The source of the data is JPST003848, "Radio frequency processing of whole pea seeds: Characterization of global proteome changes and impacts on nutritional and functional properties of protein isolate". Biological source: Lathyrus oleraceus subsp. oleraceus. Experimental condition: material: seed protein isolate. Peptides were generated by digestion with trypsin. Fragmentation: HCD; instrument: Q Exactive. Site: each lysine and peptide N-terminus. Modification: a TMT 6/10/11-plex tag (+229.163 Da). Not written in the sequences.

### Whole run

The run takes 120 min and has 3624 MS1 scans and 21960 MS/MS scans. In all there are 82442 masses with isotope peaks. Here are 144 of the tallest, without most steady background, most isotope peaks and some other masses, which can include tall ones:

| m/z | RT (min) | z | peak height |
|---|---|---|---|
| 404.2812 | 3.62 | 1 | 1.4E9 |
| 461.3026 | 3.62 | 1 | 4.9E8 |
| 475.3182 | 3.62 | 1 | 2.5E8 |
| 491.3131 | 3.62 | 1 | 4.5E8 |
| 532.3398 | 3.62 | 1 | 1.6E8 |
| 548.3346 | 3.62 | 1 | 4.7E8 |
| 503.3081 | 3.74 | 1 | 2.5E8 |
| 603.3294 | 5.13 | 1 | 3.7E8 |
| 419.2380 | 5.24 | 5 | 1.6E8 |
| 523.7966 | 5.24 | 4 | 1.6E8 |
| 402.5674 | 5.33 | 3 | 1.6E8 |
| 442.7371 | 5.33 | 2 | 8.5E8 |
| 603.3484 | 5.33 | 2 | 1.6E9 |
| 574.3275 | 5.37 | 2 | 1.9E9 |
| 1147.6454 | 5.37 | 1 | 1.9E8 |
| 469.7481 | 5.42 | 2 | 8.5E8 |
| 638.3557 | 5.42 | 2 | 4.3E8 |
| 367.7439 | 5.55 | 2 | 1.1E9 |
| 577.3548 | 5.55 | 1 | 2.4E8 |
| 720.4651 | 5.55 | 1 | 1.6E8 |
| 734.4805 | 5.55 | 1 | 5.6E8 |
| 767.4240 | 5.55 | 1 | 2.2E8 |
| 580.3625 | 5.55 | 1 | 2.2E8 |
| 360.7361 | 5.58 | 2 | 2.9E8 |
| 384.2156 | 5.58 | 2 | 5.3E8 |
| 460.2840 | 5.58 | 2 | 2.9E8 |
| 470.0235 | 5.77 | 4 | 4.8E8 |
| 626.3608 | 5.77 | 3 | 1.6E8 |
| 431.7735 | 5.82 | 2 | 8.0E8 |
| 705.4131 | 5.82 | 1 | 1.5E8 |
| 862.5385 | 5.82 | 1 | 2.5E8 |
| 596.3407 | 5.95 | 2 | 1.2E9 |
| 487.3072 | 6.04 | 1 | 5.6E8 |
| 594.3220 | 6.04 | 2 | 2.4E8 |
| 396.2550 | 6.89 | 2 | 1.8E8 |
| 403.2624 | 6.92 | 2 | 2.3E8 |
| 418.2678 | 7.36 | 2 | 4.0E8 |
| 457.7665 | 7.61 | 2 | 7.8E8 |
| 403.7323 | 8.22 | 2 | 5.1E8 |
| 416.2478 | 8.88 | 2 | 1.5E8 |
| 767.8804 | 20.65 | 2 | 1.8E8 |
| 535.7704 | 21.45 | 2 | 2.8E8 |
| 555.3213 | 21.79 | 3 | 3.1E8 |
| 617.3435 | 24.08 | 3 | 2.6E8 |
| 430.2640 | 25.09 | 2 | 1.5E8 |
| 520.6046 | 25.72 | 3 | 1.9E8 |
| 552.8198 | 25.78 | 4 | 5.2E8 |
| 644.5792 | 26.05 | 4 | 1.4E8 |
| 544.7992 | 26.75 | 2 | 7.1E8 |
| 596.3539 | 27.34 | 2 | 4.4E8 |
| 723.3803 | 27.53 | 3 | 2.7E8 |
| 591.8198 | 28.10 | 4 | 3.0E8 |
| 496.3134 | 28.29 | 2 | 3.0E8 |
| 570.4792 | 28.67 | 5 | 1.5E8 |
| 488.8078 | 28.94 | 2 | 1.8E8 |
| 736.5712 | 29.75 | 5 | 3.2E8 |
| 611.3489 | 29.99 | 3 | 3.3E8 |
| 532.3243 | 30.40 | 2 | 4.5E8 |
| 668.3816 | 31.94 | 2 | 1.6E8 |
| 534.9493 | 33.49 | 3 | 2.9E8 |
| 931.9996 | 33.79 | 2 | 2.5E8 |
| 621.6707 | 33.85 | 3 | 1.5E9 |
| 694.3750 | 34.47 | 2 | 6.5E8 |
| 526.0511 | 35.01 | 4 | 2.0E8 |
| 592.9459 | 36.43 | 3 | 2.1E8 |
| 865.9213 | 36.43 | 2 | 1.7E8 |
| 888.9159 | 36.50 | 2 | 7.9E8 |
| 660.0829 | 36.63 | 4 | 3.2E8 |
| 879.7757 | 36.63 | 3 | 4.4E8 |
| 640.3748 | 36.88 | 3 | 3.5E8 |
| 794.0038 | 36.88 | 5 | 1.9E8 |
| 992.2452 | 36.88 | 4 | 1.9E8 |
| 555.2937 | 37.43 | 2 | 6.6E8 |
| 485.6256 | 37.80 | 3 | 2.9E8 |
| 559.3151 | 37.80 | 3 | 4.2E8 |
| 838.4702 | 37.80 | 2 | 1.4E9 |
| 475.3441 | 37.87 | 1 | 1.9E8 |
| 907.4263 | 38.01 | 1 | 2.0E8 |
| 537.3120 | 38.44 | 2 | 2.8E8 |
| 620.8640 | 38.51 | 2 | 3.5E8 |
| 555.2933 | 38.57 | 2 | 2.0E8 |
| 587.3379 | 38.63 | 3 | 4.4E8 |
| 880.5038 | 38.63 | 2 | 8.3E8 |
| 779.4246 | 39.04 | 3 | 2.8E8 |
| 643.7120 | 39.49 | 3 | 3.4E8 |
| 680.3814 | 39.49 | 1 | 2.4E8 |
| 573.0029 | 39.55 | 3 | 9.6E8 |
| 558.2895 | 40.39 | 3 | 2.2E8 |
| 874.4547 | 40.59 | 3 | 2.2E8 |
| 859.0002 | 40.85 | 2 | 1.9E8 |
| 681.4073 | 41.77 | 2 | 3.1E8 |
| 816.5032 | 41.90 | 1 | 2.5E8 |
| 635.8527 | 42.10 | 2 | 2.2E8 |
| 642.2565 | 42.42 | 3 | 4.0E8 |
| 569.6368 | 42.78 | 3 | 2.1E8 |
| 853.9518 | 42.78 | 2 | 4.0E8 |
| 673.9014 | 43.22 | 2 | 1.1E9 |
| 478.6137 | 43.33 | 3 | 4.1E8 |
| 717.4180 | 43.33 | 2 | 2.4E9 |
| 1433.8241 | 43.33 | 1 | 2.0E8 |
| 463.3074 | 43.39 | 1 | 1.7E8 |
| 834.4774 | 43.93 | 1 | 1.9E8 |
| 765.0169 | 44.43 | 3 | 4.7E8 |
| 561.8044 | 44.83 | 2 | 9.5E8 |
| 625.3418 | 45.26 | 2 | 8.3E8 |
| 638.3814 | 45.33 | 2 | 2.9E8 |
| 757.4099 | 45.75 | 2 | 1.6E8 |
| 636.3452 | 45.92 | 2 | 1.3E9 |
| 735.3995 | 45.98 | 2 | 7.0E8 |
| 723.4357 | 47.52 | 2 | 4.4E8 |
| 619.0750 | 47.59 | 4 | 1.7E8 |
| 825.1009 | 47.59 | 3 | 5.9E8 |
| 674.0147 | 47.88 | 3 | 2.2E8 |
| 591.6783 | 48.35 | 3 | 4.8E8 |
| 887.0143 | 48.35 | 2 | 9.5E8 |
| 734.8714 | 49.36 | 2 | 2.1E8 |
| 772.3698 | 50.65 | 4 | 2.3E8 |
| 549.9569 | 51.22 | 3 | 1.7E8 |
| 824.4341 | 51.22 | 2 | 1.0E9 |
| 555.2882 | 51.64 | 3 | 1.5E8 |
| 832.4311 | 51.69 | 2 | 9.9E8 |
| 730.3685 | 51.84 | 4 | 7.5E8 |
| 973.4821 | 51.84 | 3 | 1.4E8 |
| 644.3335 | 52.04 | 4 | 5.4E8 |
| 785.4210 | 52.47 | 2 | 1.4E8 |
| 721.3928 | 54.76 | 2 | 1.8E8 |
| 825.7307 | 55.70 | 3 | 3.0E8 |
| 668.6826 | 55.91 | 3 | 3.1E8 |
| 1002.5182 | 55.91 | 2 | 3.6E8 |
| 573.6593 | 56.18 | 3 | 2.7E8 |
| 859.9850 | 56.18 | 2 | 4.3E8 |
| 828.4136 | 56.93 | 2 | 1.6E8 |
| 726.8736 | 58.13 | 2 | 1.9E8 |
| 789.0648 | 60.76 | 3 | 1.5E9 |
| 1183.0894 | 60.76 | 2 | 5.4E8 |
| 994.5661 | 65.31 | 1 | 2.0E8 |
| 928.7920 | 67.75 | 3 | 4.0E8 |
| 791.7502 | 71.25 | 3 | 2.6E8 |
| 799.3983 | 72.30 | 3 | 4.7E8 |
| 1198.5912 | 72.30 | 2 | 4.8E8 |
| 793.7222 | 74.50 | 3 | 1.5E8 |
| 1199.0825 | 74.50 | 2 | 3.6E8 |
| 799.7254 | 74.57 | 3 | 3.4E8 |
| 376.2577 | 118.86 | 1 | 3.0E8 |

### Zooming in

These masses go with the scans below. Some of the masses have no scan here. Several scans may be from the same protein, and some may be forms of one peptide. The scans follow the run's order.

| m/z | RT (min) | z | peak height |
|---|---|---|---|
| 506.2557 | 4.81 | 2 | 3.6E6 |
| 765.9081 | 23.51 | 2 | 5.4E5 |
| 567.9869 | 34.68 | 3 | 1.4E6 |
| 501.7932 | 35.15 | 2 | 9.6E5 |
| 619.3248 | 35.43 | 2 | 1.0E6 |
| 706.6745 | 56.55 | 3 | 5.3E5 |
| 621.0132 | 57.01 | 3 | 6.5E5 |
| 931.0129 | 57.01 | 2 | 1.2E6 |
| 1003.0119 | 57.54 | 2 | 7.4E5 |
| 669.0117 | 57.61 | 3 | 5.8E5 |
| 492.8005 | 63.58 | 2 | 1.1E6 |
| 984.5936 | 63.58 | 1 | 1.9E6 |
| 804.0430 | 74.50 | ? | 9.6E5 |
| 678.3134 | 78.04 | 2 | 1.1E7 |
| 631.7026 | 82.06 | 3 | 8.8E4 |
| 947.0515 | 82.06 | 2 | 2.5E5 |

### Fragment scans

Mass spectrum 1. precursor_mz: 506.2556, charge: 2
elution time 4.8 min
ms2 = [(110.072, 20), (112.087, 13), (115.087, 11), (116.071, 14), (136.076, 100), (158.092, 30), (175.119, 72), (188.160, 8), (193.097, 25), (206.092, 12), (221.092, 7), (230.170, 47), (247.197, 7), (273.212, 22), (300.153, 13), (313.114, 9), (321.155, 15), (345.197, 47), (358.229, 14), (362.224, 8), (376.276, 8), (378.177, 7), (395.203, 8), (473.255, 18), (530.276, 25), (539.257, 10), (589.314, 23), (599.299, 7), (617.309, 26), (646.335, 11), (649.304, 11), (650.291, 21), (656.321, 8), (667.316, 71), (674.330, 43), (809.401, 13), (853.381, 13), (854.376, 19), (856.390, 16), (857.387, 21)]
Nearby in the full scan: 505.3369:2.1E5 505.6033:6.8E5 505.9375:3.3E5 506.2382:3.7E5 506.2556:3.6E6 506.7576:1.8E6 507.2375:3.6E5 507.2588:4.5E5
Hits:
1) DQGSGYR | 99%
From: Uncharacterized protein (KIW84_033019, A0A9D4XZJ5)
Marked peaks:
175.12	y1 +R
395.20	y3 +GY
539.26	y5 +GS
667.32	y6 +Q
345.20	b1 +D
473.26	b2 +Q
530.28	b3 +G
617.31	b4 +S
674.33	b5 +G
158.09	y1-NH3
321.16	y2-NH3
378.18	y3-NH3
649.30	y6-H2O
650.29	y6-NH3
599.30	b4-H2O
656.32	b5-H2O
589.31	a4
646.34	a5
193.10	int GY-CO
221.09	int GY
112.09	immonium R-NH3
136.08	immonium Y
230.17	whole tag

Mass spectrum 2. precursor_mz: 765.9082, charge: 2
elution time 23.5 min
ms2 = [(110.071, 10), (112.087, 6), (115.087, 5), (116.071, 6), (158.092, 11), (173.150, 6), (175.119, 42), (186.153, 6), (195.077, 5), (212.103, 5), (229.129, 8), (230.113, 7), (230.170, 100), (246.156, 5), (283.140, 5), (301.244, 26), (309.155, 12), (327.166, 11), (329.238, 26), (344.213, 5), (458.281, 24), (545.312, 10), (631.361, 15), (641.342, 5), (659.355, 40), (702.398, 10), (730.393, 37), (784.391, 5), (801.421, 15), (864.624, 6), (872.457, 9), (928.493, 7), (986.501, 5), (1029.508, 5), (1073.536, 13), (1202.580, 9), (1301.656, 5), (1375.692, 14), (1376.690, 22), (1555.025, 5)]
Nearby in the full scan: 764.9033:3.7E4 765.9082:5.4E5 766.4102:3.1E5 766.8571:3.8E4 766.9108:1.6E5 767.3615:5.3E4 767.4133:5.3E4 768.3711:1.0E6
Hits:
1) VESNAPTQTQAR | 99%
From: Eukaryotic translation initiation factor isoform 4G-1 (KIW84_040287, A0A9D4X4U4)
Marked peaks:
175.12	y1 +R
246.16	y2 +A
801.42	y7
872.46	y8 +A
986.50	y9 +N
1073.54	y10 +S
1202.58	y11 +E
329.24	b1 +V
458.28	b2 +E
545.31	b3 +S
659.36	b4 +N
730.39	b5 +A
928.49	b7 +PT
158.09	y1-NH3
229.13	y2-NH3
784.39	y7-NH3
641.34	b4-H2O
301.24	a1
631.36	a4
702.40	a5
212.10	int TQ-H2O
230.11	int TQ
283.14	int NAP
309.16	int PTQ-H2O
327.17	int PTQ
112.09	immonium R-NH3
230.17	whole tag

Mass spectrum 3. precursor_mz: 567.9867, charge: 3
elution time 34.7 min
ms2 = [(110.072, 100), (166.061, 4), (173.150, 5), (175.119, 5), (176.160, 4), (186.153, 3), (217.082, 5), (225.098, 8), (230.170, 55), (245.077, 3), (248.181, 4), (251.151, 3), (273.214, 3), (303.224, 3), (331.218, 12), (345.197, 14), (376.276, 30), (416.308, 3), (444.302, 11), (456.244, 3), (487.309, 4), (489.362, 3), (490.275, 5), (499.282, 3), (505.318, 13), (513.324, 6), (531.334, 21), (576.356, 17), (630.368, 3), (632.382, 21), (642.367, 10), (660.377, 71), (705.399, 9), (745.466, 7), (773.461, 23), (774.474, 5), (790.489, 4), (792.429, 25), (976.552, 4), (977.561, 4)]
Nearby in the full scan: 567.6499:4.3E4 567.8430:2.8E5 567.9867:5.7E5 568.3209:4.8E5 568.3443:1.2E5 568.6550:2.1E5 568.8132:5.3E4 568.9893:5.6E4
Hits:
1) TISEIHSEAEK | 99%
From: Eukaryotic translation initiation factor isoform 4G-1 (KIW84_040287, A0A9D4X4U4)
Marked peaks:
376.28	y1 +K
505.32	y2 +E
576.36	y3 +A
705.40	y4 +E
792.43	y5 +S
331.22	b1 +T
444.30	b2 +I
531.33	b3 +S
660.38	b4 +E
773.46	b5 +I
499.28	b7²⁺ +HS
487.31	y2-H2O
456.24	y6-H2O²⁺
513.32	b3-H2O
642.37	b4-H2O
490.28	b7-H2O²⁺
303.22	a1
416.31	a2
632.38	a4
745.47	a5
217.08	int SE
225.10	int HS
251.15	int IH
110.07	immonium H
230.17	whole tag

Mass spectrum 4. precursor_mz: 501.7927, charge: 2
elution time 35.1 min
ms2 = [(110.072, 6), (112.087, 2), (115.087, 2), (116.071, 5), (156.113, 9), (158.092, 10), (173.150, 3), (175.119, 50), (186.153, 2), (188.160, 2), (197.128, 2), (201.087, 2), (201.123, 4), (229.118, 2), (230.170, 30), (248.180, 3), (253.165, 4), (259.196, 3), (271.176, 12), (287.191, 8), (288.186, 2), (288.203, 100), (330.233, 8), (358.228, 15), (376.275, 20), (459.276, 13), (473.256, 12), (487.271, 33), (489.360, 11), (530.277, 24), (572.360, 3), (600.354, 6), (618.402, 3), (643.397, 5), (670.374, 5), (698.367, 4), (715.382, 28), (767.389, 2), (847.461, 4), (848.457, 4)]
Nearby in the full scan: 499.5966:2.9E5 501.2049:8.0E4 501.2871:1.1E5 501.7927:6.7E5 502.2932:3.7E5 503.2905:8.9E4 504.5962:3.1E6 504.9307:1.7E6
Hits:
1) GAEIDIR | 98%
From: phosphoribosylformylglycinamidine synthase (KIW84_070666, A0A9D4VG90)
Marked peaks:
175.12	y1 +R
288.20	y2 +I
287.19	b1 +G
358.23	b2 +A
487.27	b3 +E
600.35	b4 +I
715.38	b5 +D
158.09	y1-NH3
271.18	y2-NH3
259.20	a1
330.23	a2
459.28	a3
572.36	a4
201.09	int AE
201.12	int ID-CO
229.12	int ID
112.09	immonium R-NH3
230.17	whole tag

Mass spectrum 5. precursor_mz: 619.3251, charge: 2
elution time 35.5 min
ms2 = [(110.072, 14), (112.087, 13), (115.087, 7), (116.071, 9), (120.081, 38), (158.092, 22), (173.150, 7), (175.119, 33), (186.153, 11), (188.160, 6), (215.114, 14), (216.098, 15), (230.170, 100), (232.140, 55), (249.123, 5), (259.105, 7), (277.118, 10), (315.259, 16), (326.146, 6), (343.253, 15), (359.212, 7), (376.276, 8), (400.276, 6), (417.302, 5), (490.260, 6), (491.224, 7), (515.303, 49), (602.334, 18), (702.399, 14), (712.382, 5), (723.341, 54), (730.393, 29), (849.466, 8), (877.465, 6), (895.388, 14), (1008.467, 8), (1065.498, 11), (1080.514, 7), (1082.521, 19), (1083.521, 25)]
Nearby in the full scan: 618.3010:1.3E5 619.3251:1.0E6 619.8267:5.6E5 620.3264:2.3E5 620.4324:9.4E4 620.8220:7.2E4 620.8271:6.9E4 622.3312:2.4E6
Hits:
1) IGDSQFEGR | 99%
From: Eukaryotic translation initiation factor isoform 4G-1 (KIW84_040287, A0A9D4X4U4)
Marked peaks:
175.12	y1 +R
232.14	y2 +G
723.34	y6
895.39	y8 +GD
343.25	b1 +I
400.28	b2 +G
515.30	b3 +D
602.33	b4 +S
730.39	b5 +Q
877.47	b6 +F
158.09	y1-NH3
215.11	y2-NH3
491.22	y4-NH3
712.38	b5-H2O
315.26	a1
702.40	a5
849.47	a6
216.10	int SQ
249.12	int FE-CO
277.12	int FE
112.09	immonium R-NH3
120.08	immonium F
230.17	whole tag

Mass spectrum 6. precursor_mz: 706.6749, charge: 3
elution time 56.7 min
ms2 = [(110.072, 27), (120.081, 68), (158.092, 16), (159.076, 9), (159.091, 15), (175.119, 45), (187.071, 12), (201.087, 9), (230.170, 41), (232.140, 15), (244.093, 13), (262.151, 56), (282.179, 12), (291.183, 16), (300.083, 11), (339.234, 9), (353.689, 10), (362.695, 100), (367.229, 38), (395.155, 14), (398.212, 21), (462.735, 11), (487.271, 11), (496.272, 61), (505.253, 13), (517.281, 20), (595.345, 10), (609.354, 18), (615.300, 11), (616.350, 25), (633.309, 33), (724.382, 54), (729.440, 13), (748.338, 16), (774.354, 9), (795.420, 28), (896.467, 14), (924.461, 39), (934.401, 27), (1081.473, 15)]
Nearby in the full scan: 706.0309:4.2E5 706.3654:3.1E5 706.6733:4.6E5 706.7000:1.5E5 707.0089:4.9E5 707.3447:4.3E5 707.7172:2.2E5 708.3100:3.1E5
Hits:
1) HEIDAELFGEDQSWGR | 99%
From: Eukaryotic translation initiation factor isoform 4G-1 (KIW84_040287, A0A9D4X4U4)
Marked peaks:
175.12	y1 +R
232.14	y2 +G
505.25	y4 +SW
633.31	y5 +Q
748.34	y6 +D
934.40	y8 +GE
1081.47	y9 +F
367.23	b1 +H
496.27	b2 +E
609.35	b3 +I
724.38	b4 +D
362.70	b4²⁺
795.42	b5 +A
398.21	b5²⁺
924.46	b6 +E
462.74	b6²⁺
158.09	y1-NH3
615.30	y5-H2O
353.69	b4-H2O²⁺
339.23	a1
896.47	a6
159.08	int DA-CO
187.07	int DA
201.09	int AE
244.09	int DQ
110.07	immonium H
120.08	immonium F
159.09	immonium W
230.17	whole tag

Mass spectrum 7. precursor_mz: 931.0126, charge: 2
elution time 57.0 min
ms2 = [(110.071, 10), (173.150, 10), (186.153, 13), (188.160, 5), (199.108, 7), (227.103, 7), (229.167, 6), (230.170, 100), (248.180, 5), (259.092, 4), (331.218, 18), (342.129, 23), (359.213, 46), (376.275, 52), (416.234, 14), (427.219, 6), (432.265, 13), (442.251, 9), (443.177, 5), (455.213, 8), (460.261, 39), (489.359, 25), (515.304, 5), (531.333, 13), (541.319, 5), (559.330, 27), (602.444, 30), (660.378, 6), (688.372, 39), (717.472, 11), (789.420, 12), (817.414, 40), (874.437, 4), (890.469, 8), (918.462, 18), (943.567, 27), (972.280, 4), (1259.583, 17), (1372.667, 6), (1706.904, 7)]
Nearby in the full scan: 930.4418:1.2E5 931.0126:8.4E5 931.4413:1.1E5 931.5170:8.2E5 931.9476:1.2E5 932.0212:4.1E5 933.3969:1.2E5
Hits:
1) ETVEETPEDILK | 99%
From: Eukaryotic translation initiation factor isoform 4G-1 (KIW84_040287, A0A9D4X4U4)
Marked peaks:
376.28	y1 +K
489.36	y2 +L
602.44	y3 +I
717.47	y4 +D
943.57	y6 +PE
359.21	b1 +E
460.26	b2 +T
559.33	b3 +V
688.37	b4 +E
817.41	b5 +E
918.46	b6 +T
1259.58	b9 +PED
1372.67	b10 +I
442.25	b2-H2O
541.32	b3-H2O
331.22	a1
432.27	a2
531.33	a3
660.38	a4
789.42	a5
890.47	a6
199.11	int TP
227.10	int PE
259.09	int EE
342.13	int PED
443.18	int TPED
455.21	int PEDI
230.17	whole tag

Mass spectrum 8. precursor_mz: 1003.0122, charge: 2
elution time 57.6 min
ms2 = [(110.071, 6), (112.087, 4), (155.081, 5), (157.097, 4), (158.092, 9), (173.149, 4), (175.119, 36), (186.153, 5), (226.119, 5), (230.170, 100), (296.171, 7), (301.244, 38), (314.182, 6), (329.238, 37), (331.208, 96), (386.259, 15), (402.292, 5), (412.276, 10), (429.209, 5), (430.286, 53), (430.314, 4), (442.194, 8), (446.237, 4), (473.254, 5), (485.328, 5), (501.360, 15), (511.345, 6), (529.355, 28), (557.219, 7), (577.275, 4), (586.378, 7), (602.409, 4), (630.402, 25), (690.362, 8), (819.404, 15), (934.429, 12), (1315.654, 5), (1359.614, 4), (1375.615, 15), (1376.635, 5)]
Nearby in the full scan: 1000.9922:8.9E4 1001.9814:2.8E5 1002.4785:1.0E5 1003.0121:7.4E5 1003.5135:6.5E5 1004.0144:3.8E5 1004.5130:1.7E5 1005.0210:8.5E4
Hits:
1) VTVTPGATDDQ[Deamidated]IMDGVR | 99%
From: Albumin-2 (P08688)
Marked peaks:
175.12	y1 +R
331.21	y3 +GV
446.24	y4 +D
577.28	y5 +M
690.36	y6 +I
819.40	y7 +Q[Deamidated]
934.43	y8 +D
1375.62	y13
329.24	b1 +V
430.29	b2 +T
529.36	b3 +V
630.40	b4 +T
1315.65	b11
158.09	y1-NH3
314.18	y3-NH3
429.21	y4-NH3
412.28	b2-H2O
511.35	b3-H2O
301.24	a1
402.29	a2
501.36	a3
602.41	a4
155.08	int PG
157.10	int GV
226.12	int PGA
442.19	int PGATD
557.22	int PGATDD
112.09	immonium R-NH3
230.17	whole tag

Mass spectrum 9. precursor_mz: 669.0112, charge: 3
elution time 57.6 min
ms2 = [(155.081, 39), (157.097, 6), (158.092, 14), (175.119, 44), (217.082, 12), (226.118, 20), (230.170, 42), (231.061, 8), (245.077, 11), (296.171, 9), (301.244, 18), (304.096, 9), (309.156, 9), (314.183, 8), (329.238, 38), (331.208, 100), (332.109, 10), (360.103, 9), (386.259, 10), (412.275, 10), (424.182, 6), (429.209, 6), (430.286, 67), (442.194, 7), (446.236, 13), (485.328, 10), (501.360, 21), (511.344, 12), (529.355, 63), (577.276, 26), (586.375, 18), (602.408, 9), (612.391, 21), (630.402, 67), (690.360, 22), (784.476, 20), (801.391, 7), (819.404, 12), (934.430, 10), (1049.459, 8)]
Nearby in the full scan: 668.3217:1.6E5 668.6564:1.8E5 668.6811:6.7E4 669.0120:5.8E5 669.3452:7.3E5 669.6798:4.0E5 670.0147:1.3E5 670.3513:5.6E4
The same neutral mass as scan 8, in a different charge state and at about the same time. Recurring here: that scan's b4, y1, y3, y4, y5, y6, y7 and y8.
Hits:
1) VTVTPGATDDQ[Deamidated]IMDGVR | 99%
From: Albumin-2 (P08688)
Marked peaks:
175.12	y1 +R
331.21	y3 +GV
446.24	y4 +D
577.28	y5 +M
690.36	y6 +I
819.40	y7 +Q[Deamidated]
934.43	y8 +D
1049.46	y9 +D
329.24	b1 +V
430.29	b2 +T
529.36	b3 +V
630.40	b4 +T
784.48	b6 +PG
158.09	y1-NH3
314.18	y3-NH3
429.21	y4-NH3
801.39	y7-H2O
412.28	b2-H2O
511.34	b3-H2O
612.39	b4-H2O
301.24	a1
501.36	a3
602.41	a4
155.08	int PG
157.10	int GV
217.08	int TD
226.12	int PGA
231.06	int DD
245.08	int DQ[Deamidated]
304.10	int MDG
332.11	int TDD
360.10	int DDQ[Deamidated]
442.19	int PGATD
230.17	whole tag

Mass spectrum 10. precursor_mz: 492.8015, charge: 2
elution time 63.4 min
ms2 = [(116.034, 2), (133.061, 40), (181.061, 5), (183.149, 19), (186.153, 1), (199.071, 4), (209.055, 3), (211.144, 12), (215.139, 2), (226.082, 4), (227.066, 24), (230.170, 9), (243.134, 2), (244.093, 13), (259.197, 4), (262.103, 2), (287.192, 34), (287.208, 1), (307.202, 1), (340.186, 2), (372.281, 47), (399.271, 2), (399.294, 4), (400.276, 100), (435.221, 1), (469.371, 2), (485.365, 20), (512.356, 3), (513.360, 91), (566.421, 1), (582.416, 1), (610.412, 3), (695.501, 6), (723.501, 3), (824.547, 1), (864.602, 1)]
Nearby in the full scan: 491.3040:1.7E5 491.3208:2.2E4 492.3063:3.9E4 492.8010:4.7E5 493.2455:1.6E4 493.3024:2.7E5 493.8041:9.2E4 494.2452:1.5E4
Hits:
1) GIIPLEN | 99%
From: Albumin-2 (P08688)
Marked peaks:
133.06	y1 +N
262.10	y2 +E
287.19	b1 +G
400.28	b2 +I
513.36	b3 +I
610.41	b4 +P
723.50	b5 +L
116.03	y1-NH3
244.09	y2-H2O
259.20	a1
372.28	a2
485.37	a3
582.42	a4
695.50	a5
183.15	int IP-CO
211.14	int IP
215.14	int LE-CO
243.13	int LE
340.19	int PLE
230.17	whole tag

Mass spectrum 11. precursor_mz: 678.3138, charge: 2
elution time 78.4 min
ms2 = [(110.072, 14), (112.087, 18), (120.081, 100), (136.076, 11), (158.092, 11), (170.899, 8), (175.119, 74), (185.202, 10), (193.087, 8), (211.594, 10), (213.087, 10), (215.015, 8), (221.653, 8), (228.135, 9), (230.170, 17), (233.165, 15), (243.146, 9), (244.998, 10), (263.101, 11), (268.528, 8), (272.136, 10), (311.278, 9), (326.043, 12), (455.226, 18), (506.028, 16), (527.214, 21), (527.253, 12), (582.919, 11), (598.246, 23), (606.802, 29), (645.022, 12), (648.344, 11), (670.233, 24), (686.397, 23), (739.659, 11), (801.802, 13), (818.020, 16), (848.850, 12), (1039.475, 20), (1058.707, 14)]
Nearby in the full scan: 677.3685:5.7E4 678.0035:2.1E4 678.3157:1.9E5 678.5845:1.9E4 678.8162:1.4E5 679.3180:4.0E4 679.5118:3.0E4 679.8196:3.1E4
Hits: no peptide assigned

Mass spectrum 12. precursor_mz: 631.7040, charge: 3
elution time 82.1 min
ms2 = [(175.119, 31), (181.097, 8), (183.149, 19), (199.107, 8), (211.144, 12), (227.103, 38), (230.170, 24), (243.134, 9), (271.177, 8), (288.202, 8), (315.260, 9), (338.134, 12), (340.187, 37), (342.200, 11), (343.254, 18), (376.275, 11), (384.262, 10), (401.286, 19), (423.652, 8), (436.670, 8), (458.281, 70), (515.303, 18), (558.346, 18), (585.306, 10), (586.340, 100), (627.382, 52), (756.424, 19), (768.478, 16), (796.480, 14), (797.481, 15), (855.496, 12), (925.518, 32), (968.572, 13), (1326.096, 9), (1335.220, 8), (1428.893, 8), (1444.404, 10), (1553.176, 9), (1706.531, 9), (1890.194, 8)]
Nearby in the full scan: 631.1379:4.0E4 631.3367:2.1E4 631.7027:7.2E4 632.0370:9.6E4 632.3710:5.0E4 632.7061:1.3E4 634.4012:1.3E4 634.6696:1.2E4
Hits:
1) IN[Deamidated]GAPIELVEPEILR | 99%
From: 40S ribosomal protein S16 (KIW84_010238, A0A9D4YMT2)
Marked peaks:
175.12	y1 +R
288.20	y2 +L
401.29	y3 +I
627.38	y5 +PE
756.42	y6 +E
855.50	y7 +V
968.57	y8 +L
343.25	b1 +I
458.28	b2 +N[Deamidated]
515.30	b3 +G
586.34	b4 +A
796.48	b6 +PI
925.52	b7 +E
271.18	y2-NH3
384.26	y3-NH3
315.26	a1
558.35	a4
768.48	a6
183.15	int PI-CO
199.11	int EP-CO
211.14	int PI
227.10	int EP
243.13	int IE
340.19	int PIE
342.20	int ELV
230.17	whole tag

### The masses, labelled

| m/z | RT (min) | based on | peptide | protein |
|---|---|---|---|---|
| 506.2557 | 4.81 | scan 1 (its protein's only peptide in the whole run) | DQGSGYR | Uncharacterized protein (A0A9D4XZJ5) (rests on one peptide) |
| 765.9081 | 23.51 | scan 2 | VESNAPTQTQAR | Eukaryotic translation initiation factor isoform 4G-1 (A0A9D4X4U4) |
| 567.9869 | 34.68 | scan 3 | TISEIHSEAEK | Eukaryotic translation initiation factor isoform 4G-1 (A0A9D4X4U4) |
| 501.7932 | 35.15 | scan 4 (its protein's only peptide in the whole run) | GAEIDIR | phosphoribosylformylglycinamidine synthase (A0A9D4VG90) (rests on one peptide) |
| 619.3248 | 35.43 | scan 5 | IGDSQFEGR | Eukaryotic translation initiation factor isoform 4G-1 (A0A9D4X4U4) |
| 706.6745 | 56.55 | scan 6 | HEIDAELFGEDQSWGR | Eukaryotic translation initiation factor isoform 4G-1 (A0A9D4X4U4) |
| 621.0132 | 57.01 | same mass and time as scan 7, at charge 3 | ETVEETPEDILK | Eukaryotic translation initiation factor isoform 4G-1 (A0A9D4X4U4) |
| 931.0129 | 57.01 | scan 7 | ETVEETPEDILK | Eukaryotic translation initiation factor isoform 4G-1 (A0A9D4X4U4) |
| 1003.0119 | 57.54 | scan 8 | VTVTPGATDDQ[Deamidated]IMDGVR | Albumin-2 (P08688) |
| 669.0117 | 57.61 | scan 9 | VTVTPGATDDQ[Deamidated]IMDGVR | Albumin-2 (P08688) |
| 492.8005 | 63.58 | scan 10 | GIIPLEN | Albumin-2 (P08688) |
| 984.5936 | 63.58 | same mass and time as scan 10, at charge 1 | GIIPLEN | Albumin-2 (P08688) |
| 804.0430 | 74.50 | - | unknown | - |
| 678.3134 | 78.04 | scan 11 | unknown | - |
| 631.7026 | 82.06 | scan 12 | IN[Deamidated]GAPIELVEPEILR | 40S ribosomal protein S16 (A0A9D4YMT2) |
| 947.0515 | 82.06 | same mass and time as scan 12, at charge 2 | IN[Deamidated]GAPIELVEPEILR | 40S ribosomal protein S16 (A0A9D4YMT2) |

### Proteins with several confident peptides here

- Scans 2, 3, 5, 6 and 7: 5 peptides of Eukaryotic translation initiation factor isoform 4G-1 (KIW84_040287, A0A9D4X4U4). These scans cover residues 61-69, 84-95, 98-125 and 440-450 of its 772 residues.
- Scans 8, 9 and 10: 2 peptides of Albumin-2 (P08688). These scans cover residues 198-214 and 225-231 of its 231 residues.